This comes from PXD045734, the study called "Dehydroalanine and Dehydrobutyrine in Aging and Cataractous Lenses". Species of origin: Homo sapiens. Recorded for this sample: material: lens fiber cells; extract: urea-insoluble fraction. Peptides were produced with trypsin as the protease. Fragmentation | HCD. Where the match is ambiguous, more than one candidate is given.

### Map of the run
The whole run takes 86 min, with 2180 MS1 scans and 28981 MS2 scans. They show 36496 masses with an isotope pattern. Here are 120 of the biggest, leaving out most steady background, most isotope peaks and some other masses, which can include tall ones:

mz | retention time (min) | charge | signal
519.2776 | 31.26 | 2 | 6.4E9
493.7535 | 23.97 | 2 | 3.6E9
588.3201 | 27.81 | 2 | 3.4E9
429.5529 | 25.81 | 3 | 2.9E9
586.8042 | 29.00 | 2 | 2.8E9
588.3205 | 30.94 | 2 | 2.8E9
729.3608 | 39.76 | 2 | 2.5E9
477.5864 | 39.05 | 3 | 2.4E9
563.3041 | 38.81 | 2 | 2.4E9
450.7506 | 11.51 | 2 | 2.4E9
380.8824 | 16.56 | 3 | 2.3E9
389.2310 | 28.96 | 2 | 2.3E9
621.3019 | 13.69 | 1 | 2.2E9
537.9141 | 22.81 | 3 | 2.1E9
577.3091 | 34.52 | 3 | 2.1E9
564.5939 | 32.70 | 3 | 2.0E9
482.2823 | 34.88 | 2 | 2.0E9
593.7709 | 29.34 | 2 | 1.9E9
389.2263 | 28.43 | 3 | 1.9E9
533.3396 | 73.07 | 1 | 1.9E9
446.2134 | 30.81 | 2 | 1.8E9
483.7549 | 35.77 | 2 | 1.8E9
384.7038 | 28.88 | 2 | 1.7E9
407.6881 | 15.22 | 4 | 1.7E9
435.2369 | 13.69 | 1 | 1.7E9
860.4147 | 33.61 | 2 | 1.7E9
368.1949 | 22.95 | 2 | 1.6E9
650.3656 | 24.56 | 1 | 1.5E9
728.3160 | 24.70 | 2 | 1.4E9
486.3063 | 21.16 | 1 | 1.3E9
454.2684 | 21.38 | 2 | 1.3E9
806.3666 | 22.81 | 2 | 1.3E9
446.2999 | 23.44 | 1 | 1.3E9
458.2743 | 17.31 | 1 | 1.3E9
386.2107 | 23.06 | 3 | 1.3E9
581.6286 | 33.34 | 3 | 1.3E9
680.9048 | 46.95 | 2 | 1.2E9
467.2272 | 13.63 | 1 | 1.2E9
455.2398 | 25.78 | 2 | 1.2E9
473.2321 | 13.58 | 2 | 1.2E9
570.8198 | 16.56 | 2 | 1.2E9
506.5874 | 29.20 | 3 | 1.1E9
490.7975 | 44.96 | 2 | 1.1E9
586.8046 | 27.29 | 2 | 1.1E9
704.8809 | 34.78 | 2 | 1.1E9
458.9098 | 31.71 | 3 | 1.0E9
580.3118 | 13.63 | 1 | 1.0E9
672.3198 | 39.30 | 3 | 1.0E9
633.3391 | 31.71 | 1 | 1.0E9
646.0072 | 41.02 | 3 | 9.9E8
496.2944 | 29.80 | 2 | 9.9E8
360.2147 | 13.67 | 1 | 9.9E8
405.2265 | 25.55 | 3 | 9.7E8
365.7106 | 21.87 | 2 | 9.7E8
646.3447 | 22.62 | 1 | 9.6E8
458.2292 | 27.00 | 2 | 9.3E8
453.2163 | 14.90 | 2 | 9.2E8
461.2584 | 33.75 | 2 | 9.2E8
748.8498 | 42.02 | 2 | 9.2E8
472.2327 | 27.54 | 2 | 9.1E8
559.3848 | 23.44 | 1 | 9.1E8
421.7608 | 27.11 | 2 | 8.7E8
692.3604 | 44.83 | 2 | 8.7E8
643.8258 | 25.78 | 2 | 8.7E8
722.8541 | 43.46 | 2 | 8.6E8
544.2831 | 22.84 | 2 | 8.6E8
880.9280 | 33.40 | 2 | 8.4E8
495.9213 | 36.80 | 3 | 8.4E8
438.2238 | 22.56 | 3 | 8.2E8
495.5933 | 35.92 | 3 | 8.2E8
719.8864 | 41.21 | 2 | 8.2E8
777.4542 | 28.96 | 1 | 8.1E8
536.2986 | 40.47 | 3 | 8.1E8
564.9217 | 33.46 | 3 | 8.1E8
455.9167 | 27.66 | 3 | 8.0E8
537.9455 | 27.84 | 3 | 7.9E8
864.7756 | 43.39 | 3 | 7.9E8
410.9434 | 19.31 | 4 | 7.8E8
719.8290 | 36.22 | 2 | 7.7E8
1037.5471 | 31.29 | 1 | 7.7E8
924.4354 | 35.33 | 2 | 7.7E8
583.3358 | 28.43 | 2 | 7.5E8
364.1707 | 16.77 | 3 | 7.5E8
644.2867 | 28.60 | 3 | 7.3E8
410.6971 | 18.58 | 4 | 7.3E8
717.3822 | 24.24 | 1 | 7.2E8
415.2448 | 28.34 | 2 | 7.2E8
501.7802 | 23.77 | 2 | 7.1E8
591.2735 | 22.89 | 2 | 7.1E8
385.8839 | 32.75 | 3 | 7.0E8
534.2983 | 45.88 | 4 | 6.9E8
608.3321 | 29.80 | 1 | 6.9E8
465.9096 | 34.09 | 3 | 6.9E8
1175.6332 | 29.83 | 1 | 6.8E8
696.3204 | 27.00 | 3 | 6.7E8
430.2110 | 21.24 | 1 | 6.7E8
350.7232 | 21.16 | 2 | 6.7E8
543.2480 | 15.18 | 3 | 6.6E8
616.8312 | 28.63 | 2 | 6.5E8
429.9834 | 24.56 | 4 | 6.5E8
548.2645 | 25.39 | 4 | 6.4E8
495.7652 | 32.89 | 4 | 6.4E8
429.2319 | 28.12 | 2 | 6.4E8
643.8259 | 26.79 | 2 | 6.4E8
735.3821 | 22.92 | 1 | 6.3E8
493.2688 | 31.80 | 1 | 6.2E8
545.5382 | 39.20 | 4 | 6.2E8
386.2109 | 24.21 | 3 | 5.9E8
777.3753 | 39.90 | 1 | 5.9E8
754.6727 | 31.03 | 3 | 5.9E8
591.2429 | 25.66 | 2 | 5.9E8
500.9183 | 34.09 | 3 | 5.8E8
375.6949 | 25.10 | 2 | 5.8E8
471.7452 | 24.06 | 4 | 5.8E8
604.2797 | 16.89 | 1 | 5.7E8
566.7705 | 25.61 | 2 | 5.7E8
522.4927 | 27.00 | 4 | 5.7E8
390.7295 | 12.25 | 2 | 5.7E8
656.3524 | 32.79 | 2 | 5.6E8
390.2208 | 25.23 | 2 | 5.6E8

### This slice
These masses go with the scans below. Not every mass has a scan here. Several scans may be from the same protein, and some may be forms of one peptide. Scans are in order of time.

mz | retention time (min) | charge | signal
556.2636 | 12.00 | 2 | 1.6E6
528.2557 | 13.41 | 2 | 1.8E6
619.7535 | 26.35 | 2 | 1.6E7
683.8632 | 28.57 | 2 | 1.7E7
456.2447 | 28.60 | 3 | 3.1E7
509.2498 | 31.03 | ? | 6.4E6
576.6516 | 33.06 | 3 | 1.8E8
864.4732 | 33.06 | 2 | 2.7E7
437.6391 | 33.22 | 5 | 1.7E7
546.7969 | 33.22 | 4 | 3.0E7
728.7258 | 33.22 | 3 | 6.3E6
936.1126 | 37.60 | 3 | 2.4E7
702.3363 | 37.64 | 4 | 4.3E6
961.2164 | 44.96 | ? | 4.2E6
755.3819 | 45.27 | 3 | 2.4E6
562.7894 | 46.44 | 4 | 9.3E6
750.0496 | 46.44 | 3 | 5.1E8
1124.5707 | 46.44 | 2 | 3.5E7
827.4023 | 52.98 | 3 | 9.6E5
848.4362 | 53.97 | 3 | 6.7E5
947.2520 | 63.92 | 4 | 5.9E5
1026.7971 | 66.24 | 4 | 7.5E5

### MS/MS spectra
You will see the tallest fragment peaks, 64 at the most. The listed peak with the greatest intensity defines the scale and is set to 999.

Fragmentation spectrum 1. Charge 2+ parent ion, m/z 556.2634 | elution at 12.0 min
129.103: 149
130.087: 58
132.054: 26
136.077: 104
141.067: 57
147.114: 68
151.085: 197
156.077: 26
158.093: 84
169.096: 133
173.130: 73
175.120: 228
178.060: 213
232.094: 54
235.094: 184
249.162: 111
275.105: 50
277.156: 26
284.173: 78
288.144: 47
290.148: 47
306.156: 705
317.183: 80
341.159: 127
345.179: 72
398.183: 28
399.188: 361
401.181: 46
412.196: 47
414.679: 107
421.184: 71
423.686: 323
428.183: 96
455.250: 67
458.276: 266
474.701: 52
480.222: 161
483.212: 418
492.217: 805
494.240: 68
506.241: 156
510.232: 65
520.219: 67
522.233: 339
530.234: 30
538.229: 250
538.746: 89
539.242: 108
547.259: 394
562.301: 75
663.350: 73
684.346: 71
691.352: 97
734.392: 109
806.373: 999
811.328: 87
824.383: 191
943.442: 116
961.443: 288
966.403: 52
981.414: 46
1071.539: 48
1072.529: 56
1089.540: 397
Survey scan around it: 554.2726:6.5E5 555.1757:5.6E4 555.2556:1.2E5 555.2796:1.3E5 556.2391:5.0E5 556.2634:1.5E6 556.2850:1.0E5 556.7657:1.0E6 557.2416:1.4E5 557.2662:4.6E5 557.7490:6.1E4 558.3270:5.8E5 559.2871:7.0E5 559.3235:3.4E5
Proposed peptides:
* LYEREDHK, carrying a sodium ion in place of a proton (+21.982 Da) at an undetermined site (confidence 65%)
Annotated peaks: y1-H2O = 129.103; y1-NH3 = 130.087; Y immonium = 136.077; y1 = 147.114; a2 = 249.162; b2 = 277.156; y2 = 284.173; b6^2+ = 414.679; y3 = 421.184; b7-NH3^2+ = 474.701; b7^2+ = 483.212; prec-H2O^2+ = 547.259; b4 = 562.301; b6-NH3 = 811.328; y7-NH3 = 981.414

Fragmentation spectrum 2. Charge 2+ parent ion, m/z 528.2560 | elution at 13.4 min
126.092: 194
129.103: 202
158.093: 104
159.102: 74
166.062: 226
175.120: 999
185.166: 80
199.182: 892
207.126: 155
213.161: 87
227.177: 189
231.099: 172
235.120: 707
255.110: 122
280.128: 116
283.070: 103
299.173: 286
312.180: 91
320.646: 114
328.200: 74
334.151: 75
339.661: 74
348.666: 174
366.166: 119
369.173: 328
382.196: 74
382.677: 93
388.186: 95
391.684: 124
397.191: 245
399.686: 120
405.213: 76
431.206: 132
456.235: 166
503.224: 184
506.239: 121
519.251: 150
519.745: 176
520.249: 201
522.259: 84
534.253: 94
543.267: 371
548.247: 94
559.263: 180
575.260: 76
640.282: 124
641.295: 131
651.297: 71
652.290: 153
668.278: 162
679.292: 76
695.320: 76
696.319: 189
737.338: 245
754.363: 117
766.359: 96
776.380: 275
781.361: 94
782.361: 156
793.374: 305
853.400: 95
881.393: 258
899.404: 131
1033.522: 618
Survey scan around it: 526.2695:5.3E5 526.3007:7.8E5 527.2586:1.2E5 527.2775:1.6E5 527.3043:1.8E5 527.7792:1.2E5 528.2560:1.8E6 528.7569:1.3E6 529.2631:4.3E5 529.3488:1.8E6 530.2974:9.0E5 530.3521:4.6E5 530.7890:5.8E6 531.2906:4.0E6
Proposed peptides:
* KEIEETER + a sodium ion in place of a proton (+21.982 Da) (site open) (confidence 90%)
Annotated peaks: y1-NH3 = 158.093; y1 = 175.120; b2 = 280.128; y3-NH3 = 388.186; y3 = 405.213; prec-H2O^2+ = 519.251; prec-NH3^2+ = 519.745; prec-NH3^2+ isotope = 520.249; b4 = 522.259; y4 = 534.253; b5 = 651.297; y6 = 776.380; a7 = 853.400; b7 = 881.393

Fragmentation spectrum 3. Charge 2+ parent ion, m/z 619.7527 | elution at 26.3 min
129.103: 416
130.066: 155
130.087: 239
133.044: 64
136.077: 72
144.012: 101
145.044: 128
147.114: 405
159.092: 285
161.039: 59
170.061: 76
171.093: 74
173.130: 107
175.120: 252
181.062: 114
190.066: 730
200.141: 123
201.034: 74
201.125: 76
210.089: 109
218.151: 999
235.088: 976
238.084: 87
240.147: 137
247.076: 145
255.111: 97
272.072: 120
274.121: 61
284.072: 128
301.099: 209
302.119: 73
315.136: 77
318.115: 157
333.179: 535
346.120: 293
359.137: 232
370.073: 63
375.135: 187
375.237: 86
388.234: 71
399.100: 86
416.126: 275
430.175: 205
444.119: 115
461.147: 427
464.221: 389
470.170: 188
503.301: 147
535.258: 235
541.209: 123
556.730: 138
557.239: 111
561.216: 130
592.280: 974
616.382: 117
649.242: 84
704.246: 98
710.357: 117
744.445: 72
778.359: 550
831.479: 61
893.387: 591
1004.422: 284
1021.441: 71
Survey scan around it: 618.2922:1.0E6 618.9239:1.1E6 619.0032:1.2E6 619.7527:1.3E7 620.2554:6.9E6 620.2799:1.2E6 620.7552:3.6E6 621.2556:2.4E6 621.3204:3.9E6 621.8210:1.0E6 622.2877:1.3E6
Proposed peptides:
* [Carbamidomethyl]-C[Carbamidomethyl]QDWGAMDAK (confidence 75%)
Annotated peaks: y1-H2O = 129.103; y1-NH3 = 130.087; C(cam) immonium = 133.044; y1 = 147.114; W immonium = 159.092; a1 = 190.066; y2-H2O = 200.141; y2-NH3 = 201.125; y2 = 218.151; internal-MD = 247.076; internal-AMD = 318.115; y3 = 333.179; b2 = 346.120; internal-DWG = 359.137; internal-GAMD = 375.135; internal-QDW = 430.175; b3-NH3 = 444.119; b3 = 461.147; y4 = 464.221; y5 = 535.258; y6 = 592.280; b5 = 704.246; y7 = 778.359; y8 = 893.387; y9-NH3 = 1004.422; y9 = 1021.441

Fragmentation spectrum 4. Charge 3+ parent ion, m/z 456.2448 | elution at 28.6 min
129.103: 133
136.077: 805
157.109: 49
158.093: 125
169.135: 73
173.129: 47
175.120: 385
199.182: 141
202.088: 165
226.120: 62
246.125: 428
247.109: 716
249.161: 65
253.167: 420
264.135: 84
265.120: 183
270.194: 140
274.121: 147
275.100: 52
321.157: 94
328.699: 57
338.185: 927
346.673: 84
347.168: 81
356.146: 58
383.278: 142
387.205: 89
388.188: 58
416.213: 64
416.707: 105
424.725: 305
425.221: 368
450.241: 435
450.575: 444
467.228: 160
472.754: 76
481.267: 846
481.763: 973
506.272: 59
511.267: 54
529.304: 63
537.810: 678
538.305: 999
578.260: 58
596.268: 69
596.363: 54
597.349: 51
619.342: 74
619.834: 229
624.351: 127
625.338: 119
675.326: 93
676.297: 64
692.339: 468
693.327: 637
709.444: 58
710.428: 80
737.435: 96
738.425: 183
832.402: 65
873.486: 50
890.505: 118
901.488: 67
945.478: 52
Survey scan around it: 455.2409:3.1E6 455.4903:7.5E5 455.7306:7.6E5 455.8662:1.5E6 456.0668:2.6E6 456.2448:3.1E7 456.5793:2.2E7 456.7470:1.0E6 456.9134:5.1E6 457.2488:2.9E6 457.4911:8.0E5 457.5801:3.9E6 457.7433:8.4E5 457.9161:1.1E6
Proposed peptides:
* QYLLRPQ[Deamidated]EYR (confidence 90%)
Annotated peaks: Y immonium = 136.077; y1-H2O = 157.109; y1-NH3 = 158.093; y1 = 175.120; a2 = 264.135; internal-LR = 270.194; b2-H2O = 274.121; b2-NH3 = 275.100; y2-NH3 = 321.157; b5-H2O^2+ = 328.699; y2 = 338.185; y5^2+ = 347.168; internal-PQ[Deamidated]E = 356.146; internal-LLR = 383.278; b3-H2O = 387.205; b3-NH3 = 388.188; y6-H2O^2+ = 416.213; y6-NH3^2+ = 416.707; y6^2+ = 425.221; prec-H2O^3+ = 450.241; prec-NH3^3+ = 450.575; y3 = 467.228; y7-H2O^2+ = 472.754; y7^2+ = 481.763; b8-H2O^2+ = 506.272; y8-H2O^2+ = 529.304; y8^2+ = 538.305; y4-H2O = 578.260; y4 = 596.268; y9^2+ = 619.834; y5-H2O = 675.326; y5-NH3 = 676.297; y5 = 693.327; y6-NH3 = 832.402; y7-NH3 = 945.478

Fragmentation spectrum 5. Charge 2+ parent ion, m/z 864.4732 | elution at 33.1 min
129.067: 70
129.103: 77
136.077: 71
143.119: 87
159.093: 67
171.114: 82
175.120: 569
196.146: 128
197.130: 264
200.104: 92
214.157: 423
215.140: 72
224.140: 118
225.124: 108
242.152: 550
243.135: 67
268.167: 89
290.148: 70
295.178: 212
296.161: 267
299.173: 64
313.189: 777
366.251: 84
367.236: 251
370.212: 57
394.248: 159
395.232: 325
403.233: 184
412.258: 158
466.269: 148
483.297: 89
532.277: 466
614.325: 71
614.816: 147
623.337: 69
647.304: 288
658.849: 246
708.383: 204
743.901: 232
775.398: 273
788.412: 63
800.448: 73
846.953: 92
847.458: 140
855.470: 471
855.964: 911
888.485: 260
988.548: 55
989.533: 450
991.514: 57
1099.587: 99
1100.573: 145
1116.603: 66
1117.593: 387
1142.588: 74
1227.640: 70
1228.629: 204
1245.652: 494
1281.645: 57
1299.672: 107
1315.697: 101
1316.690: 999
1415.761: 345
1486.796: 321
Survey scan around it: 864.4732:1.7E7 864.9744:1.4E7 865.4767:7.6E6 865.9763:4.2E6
Proposed peptides:
* QLAVAQQTLKN[Deamidated]ELDR (confidence 99%)
Annotated peaks: internal-AV-CO = 143.119; internal-AV = 171.114; y1 = 175.120; internal-TL-H2O = 197.130; internal-AQ = 200.104; a2 = 214.157; internal-TL = 215.140; b2-H2O = 224.140; b2-NH3 = 225.124; b2 = 242.152; internal-EL = 243.135; y2 = 290.148; b3-H2O = 295.178; b3-NH3 = 296.161; internal-VAQ = 299.173; b3 = 313.189; internal-AVAQ = 370.212; b4-H2O = 394.248; b4-NH3 = 395.232; y3 = 403.233; b4 = 412.258; b5-NH3 = 466.269; b5 = 483.297; y4 = 532.277; y10-H2O^2+ = 614.325; y10-NH3^2+ = 614.816; y5 = 647.304; y11^2+ = 658.849; y12^2+ = 708.383; y13^2+ = 743.901; y6 = 775.398; y14^2+ = 800.448; prec-H2O^2+ = 855.470; prec-NH3^2+ = 855.964; y7 = 888.485; y8 = 989.533; y9-H2O = 1099.587; y9-NH3 = 1100.573; y9 = 1117.593; y10-H2O = 1227.640; y10-NH3 = 1228.629; y10 = 1245.652; y11-NH3 = 1299.672; y11 = 1316.690; y12 = 1415.761; y13 = 1486.796

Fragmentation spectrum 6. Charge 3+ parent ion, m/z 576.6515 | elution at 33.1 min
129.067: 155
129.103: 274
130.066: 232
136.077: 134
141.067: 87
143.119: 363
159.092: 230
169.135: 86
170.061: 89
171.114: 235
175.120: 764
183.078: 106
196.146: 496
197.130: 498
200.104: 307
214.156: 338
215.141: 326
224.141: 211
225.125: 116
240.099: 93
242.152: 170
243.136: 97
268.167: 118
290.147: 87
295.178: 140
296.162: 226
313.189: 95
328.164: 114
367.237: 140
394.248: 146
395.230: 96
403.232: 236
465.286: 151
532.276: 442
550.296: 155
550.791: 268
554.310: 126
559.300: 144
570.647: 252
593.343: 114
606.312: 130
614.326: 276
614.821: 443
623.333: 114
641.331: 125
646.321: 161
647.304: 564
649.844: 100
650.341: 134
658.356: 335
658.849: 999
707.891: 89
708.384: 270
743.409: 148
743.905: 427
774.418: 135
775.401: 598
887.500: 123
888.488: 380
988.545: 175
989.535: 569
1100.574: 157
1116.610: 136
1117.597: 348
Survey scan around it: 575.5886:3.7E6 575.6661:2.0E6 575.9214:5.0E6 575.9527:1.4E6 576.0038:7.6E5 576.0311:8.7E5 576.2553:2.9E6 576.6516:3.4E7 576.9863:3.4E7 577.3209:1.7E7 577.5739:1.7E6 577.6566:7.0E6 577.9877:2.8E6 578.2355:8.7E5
Same neutral mass as scan 5, at another charge and at about the same time. The peaks in common include that scan's y5, y6, y7, y8, y9, y11^2+, y12^2+ and y13^2+.
Proposed peptides:
* QLAVAQQTLKN[Deamidated]ELDR (confidence 98%)
Annotated peaks: internal-AV-CO = 143.119; internal-AV = 171.114; y1 = 175.120; internal-TL-H2O = 197.130; internal-AQ = 200.104; a2 = 214.156; internal-TL = 215.141; b2-H2O = 224.141; b2-NH3 = 225.125; b2 = 242.152; internal-EL = 243.136; y2 = 290.147; b3-H2O = 295.178; b3-NH3 = 296.162; b3 = 313.189; internal-AQQ = 328.164; b4-H2O = 394.248; b4-NH3 = 395.230; y3 = 403.232; b5-H2O = 465.286; y4 = 532.276; y9-H2O^2+ = 550.296; y9-NH3^2+ = 550.791; y9^2+ = 559.300; prec-H2O^3+ = 570.647; b6-H2O = 593.343; y10-H2O^2+ = 614.326; y10-NH3^2+ = 614.821; y10^2+ = 623.333; y5 = 647.304; y11-H2O^2+ = 649.844; y11-NH3^2+ = 650.341; y11^2+ = 658.849; y12^2+ = 708.384; y13^2+ = 743.905; y6 = 775.401; y7 = 888.488; y8 = 989.535; y9-NH3 = 1100.574; y9 = 1117.597

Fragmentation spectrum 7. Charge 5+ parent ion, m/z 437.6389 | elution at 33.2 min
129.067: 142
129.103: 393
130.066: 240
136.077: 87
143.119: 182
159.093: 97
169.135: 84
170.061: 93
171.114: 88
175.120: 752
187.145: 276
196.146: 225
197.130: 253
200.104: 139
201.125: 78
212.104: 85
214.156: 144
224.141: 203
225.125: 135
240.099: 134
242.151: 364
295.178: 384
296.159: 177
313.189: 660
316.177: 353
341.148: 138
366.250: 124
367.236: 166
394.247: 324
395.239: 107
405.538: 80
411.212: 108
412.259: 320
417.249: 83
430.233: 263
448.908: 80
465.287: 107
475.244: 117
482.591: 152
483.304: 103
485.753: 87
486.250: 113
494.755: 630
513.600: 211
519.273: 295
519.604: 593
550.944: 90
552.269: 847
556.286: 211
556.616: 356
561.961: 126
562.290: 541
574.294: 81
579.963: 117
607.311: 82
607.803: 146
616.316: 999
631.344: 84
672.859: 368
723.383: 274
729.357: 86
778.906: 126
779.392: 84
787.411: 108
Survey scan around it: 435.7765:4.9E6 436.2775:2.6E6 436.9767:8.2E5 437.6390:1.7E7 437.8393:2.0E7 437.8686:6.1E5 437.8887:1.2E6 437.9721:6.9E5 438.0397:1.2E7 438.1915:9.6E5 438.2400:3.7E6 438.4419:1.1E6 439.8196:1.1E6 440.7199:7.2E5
Compared with scan 6, the neutral mass is about 456.23 Da heavier. The peaks in common include scan 6's b2, b3 and y1. Shifted by that mass, divided by the ion's charge: scan 6's y9^2+ to 787.411 (y12^2+ here).
Proposed peptides:
* QLAVAQQTLKN[Deamidated]ELDRYHR (confidence 99%)
Annotated peaks: Y immonium = 136.077; internal-AV-CO = 143.119; internal-AV = 171.114; y1 = 175.120; internal-AQ = 200.104; a2 = 214.156; b2-H2O = 224.141; b2-NH3 = 225.125; b2 = 242.151; b3-H2O = 295.178; b3-NH3 = 296.159; b3 = 313.189; y4^2+ = 316.177; b4-H2O = 394.247; y9^3+ = 411.212; b4 = 412.259; y6^2+ = 430.233; y10^3+ = 448.908; b5-H2O = 465.287; y3 = 475.244; y11^3+ = 482.591; y7-H2O^2+ = 485.753; y7^2+ = 494.755; y8^2+ = 552.269; y9-H2O^2+ = 607.311; y9-NH3^2+ = 607.803; y9^2+ = 616.316; y4 = 631.344; y10^2+ = 672.859; y11^2+ = 723.383; y12-NH3^2+ = 778.906; y12^2+ = 787.411

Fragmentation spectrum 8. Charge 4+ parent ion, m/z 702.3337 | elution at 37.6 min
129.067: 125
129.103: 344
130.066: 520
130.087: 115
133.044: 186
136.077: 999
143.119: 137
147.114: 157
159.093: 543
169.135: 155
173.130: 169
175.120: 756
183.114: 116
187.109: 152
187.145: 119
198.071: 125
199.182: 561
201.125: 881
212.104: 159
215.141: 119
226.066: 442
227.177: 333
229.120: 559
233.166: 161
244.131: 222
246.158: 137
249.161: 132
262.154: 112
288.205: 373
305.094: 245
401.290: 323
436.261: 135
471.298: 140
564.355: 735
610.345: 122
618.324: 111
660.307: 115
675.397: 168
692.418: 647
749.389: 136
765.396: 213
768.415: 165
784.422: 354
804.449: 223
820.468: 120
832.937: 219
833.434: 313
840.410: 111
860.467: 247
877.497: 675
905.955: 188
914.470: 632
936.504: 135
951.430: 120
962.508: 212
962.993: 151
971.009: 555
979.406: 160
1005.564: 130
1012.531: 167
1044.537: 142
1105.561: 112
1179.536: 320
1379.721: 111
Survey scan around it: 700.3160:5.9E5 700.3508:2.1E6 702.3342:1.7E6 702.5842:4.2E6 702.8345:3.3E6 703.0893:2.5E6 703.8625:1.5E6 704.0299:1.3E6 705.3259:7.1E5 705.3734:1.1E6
Proposed peptides:
* VESGC[Carbamidomethyl]WM[Oxidation]LYERPNYQGQQYLLR (confidence 99%)
Annotated peaks: C(cam) immonium = 133.044; Y immonium = 136.077; W immonium = 159.093; y1 = 175.120; internal-LL-CO = 199.182; a2 = 201.125; internal-PN = 212.104; internal-LL = 227.177; b2 = 229.120; y2 = 288.205; internal-SGC[Carbamidomethyl] = 305.094; y3 = 401.290; y4 = 564.355; y5-NH3 = 675.397; y5 = 692.418; y12^2+ = 768.415; y6 = 820.468; y13^2+ = 832.937; y13^2+ isotope = 833.434; y7-NH3 = 860.467; y7 = 877.497; y14-NH3^2+ = 905.955; y14^2+ = 914.470; y15-NH3^2+ = 962.508; y15^2+ = 971.009; b8 = 979.406; y8 = 1005.564; y16-CH4SO^2+ = 1012.531; y16^2+ = 1044.537; y11 = 1379.721

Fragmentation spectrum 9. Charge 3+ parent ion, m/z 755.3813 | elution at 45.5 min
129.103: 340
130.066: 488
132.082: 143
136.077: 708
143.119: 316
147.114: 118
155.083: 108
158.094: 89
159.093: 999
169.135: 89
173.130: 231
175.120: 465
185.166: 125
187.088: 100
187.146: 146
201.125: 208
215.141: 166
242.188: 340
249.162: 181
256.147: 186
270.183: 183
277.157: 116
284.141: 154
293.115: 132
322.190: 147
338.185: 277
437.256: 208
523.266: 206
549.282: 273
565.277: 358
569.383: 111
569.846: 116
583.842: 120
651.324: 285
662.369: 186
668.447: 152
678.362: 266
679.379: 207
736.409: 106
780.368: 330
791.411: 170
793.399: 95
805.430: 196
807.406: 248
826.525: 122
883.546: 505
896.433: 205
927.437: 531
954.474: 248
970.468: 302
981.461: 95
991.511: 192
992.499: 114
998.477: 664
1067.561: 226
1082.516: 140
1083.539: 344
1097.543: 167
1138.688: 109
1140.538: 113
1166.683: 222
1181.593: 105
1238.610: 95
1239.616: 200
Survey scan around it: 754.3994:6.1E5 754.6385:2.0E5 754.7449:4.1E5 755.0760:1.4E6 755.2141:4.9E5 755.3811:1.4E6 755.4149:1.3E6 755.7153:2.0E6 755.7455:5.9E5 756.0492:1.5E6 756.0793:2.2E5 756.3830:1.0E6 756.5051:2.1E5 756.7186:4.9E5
Proposed peptides:
* SLHVLEGC[Carbamidomethyl]WVLYELP[Oxidation]NYR (confidence 65%)
Annotated peaks: Y immonium = 136.077; y1-NH3 = 158.094; W immonium = 159.093; a2 = 173.130; y1 = 175.120; b2 = 201.125; b3 = 338.185; b4 = 437.256; y4 = 565.277; y5 = 678.362; b6 = 679.379; b7 = 736.409; y6 = 807.406; b8 = 896.433; y7 = 970.468; b9 = 1082.516; b10 = 1181.593

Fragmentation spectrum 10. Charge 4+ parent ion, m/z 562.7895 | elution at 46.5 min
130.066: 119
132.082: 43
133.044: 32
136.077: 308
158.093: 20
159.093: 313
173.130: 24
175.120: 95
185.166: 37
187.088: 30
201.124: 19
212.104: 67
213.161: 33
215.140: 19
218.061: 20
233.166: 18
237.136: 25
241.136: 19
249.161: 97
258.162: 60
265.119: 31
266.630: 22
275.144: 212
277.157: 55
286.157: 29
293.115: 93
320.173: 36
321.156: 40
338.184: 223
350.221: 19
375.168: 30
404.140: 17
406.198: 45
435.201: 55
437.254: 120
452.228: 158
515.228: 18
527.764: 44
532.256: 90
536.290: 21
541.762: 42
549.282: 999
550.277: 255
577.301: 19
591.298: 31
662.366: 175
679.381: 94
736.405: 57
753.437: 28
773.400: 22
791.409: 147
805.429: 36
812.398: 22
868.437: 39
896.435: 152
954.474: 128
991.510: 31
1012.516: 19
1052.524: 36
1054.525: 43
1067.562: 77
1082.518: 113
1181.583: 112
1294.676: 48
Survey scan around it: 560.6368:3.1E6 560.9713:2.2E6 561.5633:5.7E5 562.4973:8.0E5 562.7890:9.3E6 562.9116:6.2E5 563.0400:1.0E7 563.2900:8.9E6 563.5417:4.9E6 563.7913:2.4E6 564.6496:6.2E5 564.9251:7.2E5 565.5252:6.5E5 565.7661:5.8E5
Proposed peptides:
* SLHVLEGC[Carbamidomethyl]WVLYELPNYR (confidence 99%)
Annotated peaks: C(cam) immonium = 133.044; Y immonium = 136.077; y1-NH3 = 158.093; W immonium = 159.093; a2 = 173.130; y1 = 175.120; internal-VL-CO = 185.166; b2 = 201.124; internal-PN = 212.104; internal-VL = 213.161; internal-GC[Carbamidomethyl] = 218.061; internal-HV = 237.136; internal-LY-CO = 249.161; internal-WV-CO = 258.162; internal-YE-CO = 265.119; y4-NH3^2+ = 266.630; y4^2+ = 275.144; internal-LY = 277.157; internal-WV = 286.157; internal-YE = 293.115; b3-H2O = 320.173; y2-NH3 = 321.156; b3 = 338.184; internal-LHV = 350.221; internal-PNY = 375.168; internal-GC[Carbamidomethyl]W = 404.140; internal-LYE = 406.198; y3-NH3 = 435.201; b4 = 437.254; y3 = 452.228; y4-NH3 = 532.256; b9^2+ = 541.762; y4 = 549.282; b10^2+ = 591.298; y5 = 662.366; b6 = 679.381; b7 = 736.405; y6-H2O = 773.400; y6 = 791.409; a8 = 868.437; b8 = 896.435; y7 = 954.474; a9 = 1054.525; y8 = 1067.562; b9 = 1082.518; b10 = 1181.583; b11 = 1294.676

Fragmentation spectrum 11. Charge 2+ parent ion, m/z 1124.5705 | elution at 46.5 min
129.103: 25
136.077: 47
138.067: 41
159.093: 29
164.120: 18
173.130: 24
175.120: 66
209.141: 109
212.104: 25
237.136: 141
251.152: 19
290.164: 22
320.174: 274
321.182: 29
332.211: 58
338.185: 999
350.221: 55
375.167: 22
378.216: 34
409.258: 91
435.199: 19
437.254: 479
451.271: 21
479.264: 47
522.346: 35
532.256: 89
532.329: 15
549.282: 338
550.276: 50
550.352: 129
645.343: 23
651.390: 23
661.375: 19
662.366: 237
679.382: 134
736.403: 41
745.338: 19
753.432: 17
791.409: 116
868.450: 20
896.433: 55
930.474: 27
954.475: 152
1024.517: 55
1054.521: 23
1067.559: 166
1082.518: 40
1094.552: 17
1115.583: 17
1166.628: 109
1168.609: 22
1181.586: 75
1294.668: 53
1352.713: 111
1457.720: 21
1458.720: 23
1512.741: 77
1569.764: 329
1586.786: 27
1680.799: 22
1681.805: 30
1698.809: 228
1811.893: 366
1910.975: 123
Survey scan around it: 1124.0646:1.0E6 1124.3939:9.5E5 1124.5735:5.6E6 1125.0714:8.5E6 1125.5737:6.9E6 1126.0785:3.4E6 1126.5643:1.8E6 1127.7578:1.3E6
Same neutral mass as scan 10, in a different charge state and at about the same time. Recurring here: that scan's b10, b11, y1, y4, y5, y6, y7 and y8.
Proposed peptides:
* SLHVLEGC[Carbamidomethyl]WVLYELPNYR (confidence 99%)
Annotated peaks: Y immonium = 136.077; W immonium = 159.093; a2 = 173.130; y1 = 175.120; internal-HV-CO = 209.141; internal-PN = 212.104; internal-HV = 237.136; internal-LH = 251.152; b3-H2O = 320.174; b3 = 338.185; internal-LHV = 350.221; internal-PNY = 375.167; a4 = 409.258; y3-NH3 = 435.199; b4 = 437.254; internal-HVLE = 479.264; y4-NH3 = 532.256; b5-H2O = 532.329; y4 = 549.282; y5-NH3 = 645.343; a6 = 651.390; b6-H2O = 661.375; y5 = 662.366; b6 = 679.382; b7 = 736.403; y6 = 791.409; b8 = 896.433; y7 = 954.475; y16^2+ = 1024.517; a9 = 1054.521; y8 = 1067.559; b9 = 1082.518; y9 = 1166.628; b10 = 1181.586; b11 = 1294.668; y10 = 1352.713; y11 = 1512.741; y12 = 1569.764; b13 = 1586.786; y13-H2O = 1680.799; y13-H2O isotope = 1681.805; y13 = 1698.809; y14 = 1811.893; b16 = 1910.975

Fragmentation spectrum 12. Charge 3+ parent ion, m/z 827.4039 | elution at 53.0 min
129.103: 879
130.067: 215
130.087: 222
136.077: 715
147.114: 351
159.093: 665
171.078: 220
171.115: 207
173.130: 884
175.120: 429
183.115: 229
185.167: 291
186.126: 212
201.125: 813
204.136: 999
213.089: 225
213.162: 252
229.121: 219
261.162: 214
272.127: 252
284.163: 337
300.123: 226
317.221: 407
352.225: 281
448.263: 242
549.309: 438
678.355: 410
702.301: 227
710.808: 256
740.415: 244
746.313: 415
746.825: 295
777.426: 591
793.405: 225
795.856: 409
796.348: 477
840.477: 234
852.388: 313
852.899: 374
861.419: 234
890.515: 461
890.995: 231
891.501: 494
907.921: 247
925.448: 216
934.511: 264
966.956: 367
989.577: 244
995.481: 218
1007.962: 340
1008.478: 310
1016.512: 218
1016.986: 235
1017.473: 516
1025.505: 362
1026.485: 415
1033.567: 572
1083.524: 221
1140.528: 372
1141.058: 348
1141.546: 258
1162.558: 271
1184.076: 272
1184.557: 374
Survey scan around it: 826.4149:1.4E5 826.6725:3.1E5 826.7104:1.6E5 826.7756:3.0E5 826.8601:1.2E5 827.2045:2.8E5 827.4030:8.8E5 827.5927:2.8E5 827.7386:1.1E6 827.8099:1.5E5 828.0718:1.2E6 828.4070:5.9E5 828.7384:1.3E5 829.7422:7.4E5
Proposed peptides:
* ISTESIQTYEETAVIVETMIGK with a potassium ion in place of a proton (+37.956 Da) (unlocalised) (confidence 90%)
Annotated peaks: y1-H2O = 129.103; y1-NH3 = 130.087; Y immonium = 136.077; y1 = 147.114; internal-AV = 171.115; a2 = 173.130; b2-H2O = 183.115; internal-VI-CO = 185.167; y2-H2O = 186.126; b2 = 201.125; y2 = 204.136; internal-VI = 213.162; internal-VE = 229.121; b3-H2O = 284.163; y3 = 317.221; y4 = 448.263; y5 = 549.309; y6 = 678.355; y7 = 777.426; y15-NH3^2+ = 852.899; y15^2+ = 861.419; y8 = 890.515; y16^2+ = 925.448; y9 = 989.577; y18-NH3^2+ = 1016.986; y18^2+ = 1025.505; y21^2+ = 1184.076

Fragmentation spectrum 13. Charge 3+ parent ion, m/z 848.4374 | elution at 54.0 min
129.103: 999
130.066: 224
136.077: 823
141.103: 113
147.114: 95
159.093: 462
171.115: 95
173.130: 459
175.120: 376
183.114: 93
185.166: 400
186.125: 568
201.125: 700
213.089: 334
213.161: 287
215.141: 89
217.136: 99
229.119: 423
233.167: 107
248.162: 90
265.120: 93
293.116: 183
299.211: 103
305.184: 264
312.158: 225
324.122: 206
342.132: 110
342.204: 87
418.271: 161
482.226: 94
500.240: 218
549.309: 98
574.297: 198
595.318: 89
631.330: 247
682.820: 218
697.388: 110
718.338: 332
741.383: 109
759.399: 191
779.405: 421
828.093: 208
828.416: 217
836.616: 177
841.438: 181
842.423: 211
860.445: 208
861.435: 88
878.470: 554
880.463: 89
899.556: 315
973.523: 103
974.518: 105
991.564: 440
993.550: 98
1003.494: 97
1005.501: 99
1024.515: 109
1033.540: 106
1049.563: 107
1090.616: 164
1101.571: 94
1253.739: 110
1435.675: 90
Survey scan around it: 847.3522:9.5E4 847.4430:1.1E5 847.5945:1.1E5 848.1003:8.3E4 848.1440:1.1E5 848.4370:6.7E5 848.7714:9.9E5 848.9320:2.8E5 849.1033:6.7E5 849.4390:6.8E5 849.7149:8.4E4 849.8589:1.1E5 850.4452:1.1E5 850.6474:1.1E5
Proposed peptides:
* ISTESIQTYEETAVIVETMIGKT (confidence 98%)
Annotated peaks: Y immonium = 136.077; internal-AV = 171.115; a2 = 173.130; b2-H2O = 183.114; internal-VI-CO = 185.166; internal-GK = 186.125; b2 = 201.125; internal-VI = 213.161; internal-VE = 229.119; y2 = 248.162; internal-TY = 265.120; internal-YE = 293.116; internal-IGK = 299.211; y3 = 305.184; internal-IVE = 342.204; y4 = 418.271; b5-H2O = 500.240; y5 = 549.309; b6 = 631.330; b7-H2O = 741.383; b7 = 759.399; y7 = 779.405; y15^2+ = 842.423; b8 = 860.445; y8-NH3 = 861.435; y8 = 878.470; y9-H2O = 973.523; y9-NH3 = 974.518; y9 = 991.564; b9-H2O = 1005.501; y10 = 1090.616; b13-H2O = 1435.675

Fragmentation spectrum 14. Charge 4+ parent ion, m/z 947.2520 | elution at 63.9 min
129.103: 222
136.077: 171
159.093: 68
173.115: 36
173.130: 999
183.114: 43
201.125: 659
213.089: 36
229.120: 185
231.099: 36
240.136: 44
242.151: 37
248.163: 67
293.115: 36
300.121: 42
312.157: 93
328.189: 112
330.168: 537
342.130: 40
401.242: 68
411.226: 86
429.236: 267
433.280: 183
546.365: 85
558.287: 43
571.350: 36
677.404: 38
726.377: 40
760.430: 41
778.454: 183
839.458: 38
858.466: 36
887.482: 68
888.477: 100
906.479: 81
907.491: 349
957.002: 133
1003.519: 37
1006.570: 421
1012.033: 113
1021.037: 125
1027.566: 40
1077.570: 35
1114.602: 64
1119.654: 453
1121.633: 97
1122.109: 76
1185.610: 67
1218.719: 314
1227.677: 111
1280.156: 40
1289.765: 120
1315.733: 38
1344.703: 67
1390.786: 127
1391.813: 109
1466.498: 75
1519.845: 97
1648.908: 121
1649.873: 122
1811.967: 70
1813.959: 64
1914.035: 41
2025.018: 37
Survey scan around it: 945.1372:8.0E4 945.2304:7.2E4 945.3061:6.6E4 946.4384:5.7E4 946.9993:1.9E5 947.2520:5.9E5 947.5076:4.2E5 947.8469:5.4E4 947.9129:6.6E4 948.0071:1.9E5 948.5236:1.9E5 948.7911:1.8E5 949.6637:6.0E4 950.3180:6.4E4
Proposed peptides:
* TVEVVESIEKISTESIQTYEETAVIVETMIGKTK with an M+1 precursor (confidence 99%)
Annotated peaks: y1-H2O = 129.103; Y immonium = 136.077; a2 = 173.130; b2-H2O = 183.114; b2 = 201.125; internal-TE-H2O = 213.089; internal-VE = 229.120; internal-TE = 231.099; internal-IQ = 242.151; y2 = 248.163; internal-YE = 293.115; b3-H2O = 312.157; internal-VEV = 328.189; b3 = 330.168; a4 = 401.242; b4-H2O = 411.226; b4 = 429.236; y4 = 433.280; y5 = 546.365; y6 = 677.404; b7-H2O = 726.377; y14^2+ = 760.430; y7 = 778.454; b8-H2O = 839.458; y16^2+ = 906.479; y8 = 907.491; y17^2+ = 957.002; y9 = 1006.570; y18-H2O^2+ = 1012.033; y18^2+ = 1021.037; y19^2+ = 1077.570; b10 = 1114.602; y10 = 1119.654; y21^2+ = 1185.610; y11 = 1218.719; b11 = 1227.677; y12 = 1289.765; y13 = 1390.786; y14 = 1519.845; y15 = 1648.908; y16 = 1811.967

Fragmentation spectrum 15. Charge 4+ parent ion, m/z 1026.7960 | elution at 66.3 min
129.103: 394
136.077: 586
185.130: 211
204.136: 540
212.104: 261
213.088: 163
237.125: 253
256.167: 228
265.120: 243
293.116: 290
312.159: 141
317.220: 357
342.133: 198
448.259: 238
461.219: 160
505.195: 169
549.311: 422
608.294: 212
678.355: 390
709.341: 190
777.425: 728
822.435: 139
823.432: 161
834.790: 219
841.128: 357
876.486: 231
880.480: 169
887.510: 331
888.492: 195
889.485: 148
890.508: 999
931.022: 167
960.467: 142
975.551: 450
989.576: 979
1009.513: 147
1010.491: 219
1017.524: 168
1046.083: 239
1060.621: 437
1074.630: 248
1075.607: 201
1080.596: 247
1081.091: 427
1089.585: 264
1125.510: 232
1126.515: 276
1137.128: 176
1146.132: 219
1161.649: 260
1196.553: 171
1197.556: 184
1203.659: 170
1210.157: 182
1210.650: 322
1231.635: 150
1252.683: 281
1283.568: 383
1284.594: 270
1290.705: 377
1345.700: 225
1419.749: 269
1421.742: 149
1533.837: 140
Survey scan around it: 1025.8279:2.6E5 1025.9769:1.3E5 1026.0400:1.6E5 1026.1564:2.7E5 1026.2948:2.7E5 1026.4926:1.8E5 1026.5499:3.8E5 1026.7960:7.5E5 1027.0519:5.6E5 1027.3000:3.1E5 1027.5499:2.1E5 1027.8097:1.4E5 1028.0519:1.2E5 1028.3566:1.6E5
Proposed peptides:
* ALAYKTVEVVESIEKISTESIQTYEETAVIVETMIGK with an M+2 precursor (confidence 95%)
Annotated peaks: y1-H2O = 129.103; Y immonium = 136.077; b2 = 185.130; y2 = 204.136; internal-TY-CO = 237.125; b3 = 256.167; internal-TY = 265.120; internal-YE = 293.116; y3 = 317.220; y4 = 448.259; y5 = 549.311; y6 = 678.355; y7 = 777.425; b8 = 876.486; b16^2+ = 887.510; y8 = 890.508; b17^2+ = 931.022; b9 = 975.551; y9 = 989.576; b19^2+ = 1046.083; y10 = 1060.621; b10 = 1074.630; b20-H2O^2+ = 1080.596; b20-H2O^2+ isotope = 1081.091; b20^2+ = 1089.585; b21-H2O^2+ = 1137.128; b21^2+ = 1146.132; y11 = 1161.649; b11 = 1203.659; b22^2+ = 1210.157; b22^2+ isotope = 1210.650; b12 = 1290.705; y13 = 1419.749

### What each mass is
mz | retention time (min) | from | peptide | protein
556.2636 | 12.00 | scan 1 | LYEREDHK and a sodium ion in place of a proton (+21.982 Da), position not fixed by the fragments (uncertain) | CRYGC, if the peptide is right
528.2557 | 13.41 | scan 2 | KEIEETER plus a sodium ion in place of a proton (+21.982 Da), site not determined | BFSP1
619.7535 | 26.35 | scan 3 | [Carbamidomethyl]-C[Carbamidomethyl]QDWGAMDAK (uncertain) | CRYGC, if the peptide is right
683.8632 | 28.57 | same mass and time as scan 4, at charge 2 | QYLLRPQ[Deamidated]EYR | CRYGC
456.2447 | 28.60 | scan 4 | QYLLRPQ[Deamidated]EYR | CRYGC
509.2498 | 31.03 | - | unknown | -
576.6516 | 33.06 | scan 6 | QLAVAQQTLKN[Deamidated]ELDR | BFSP1
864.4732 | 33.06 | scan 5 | QLAVAQQTLKN[Deamidated]ELDR | BFSP1
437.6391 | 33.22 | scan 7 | QLAVAQQTLKN[Deamidated]ELDRYHR | BFSP1
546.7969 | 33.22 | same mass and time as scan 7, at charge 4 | QLAVAQQTLKN[Deamidated]ELDRYHR | BFSP1
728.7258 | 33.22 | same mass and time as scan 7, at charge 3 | QLAVAQQTLKN[Deamidated]ELDRYHR | BFSP1
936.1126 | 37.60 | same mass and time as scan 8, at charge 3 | VESGC[Carbamidomethyl]WM[Oxidation]LYERPNYQGQQYLLR | CRYGC
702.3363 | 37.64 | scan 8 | VESGC[Carbamidomethyl]WM[Oxidation]LYERPNYQGQQYLLR | CRYGC
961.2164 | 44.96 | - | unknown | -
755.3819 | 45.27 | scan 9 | SLHVLEGC[Carbamidomethyl]WVLYELP[Oxidation]NYR (uncertain) | CRYGC, if the peptide is right
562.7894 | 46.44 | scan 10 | SLHVLEGC[Carbamidomethyl]WVLYELPNYR | CRYGC
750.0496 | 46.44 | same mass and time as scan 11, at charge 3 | SLHVLEGC[Carbamidomethyl]WVLYELPNYR | CRYGC
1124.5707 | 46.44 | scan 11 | SLHVLEGC[Carbamidomethyl]WVLYELPNYR | CRYGC
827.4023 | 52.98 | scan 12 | ISTESIQTYEETAVIVETMIGK, carrying a potassium ion in place of a proton (+37.956 Da) at an undetermined site | BFSP1
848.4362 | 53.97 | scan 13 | ISTESIQTYEETAVIVETMIGKT | BFSP1
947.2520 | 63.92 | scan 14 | TVEVVESIEKISTESIQTYEETAVIVETMIGKTK with an M+1 precursor | BFSP1
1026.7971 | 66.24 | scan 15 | ALAYKTVEVVESIEKISTESIQTYEETAVIVETMIGK with an M+2 precursor | BFSP1

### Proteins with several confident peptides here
- Scans 2, 5, 6, 7, 12, 13, 14 and 15: 7 peptides of Filensin (BFSP1, Q12934). These scans cover residues 276-283, 294-311 and 616-654 of its 665 residues.
- Scans 4, 8, 10 and 11: 3 peptides of Gamma-crystallin C (CRYGC, P07315). These scans cover residues 38-59, 123-140 and 143-152 of its 174 residues. Scans 1, 3 and 9 may belong here too.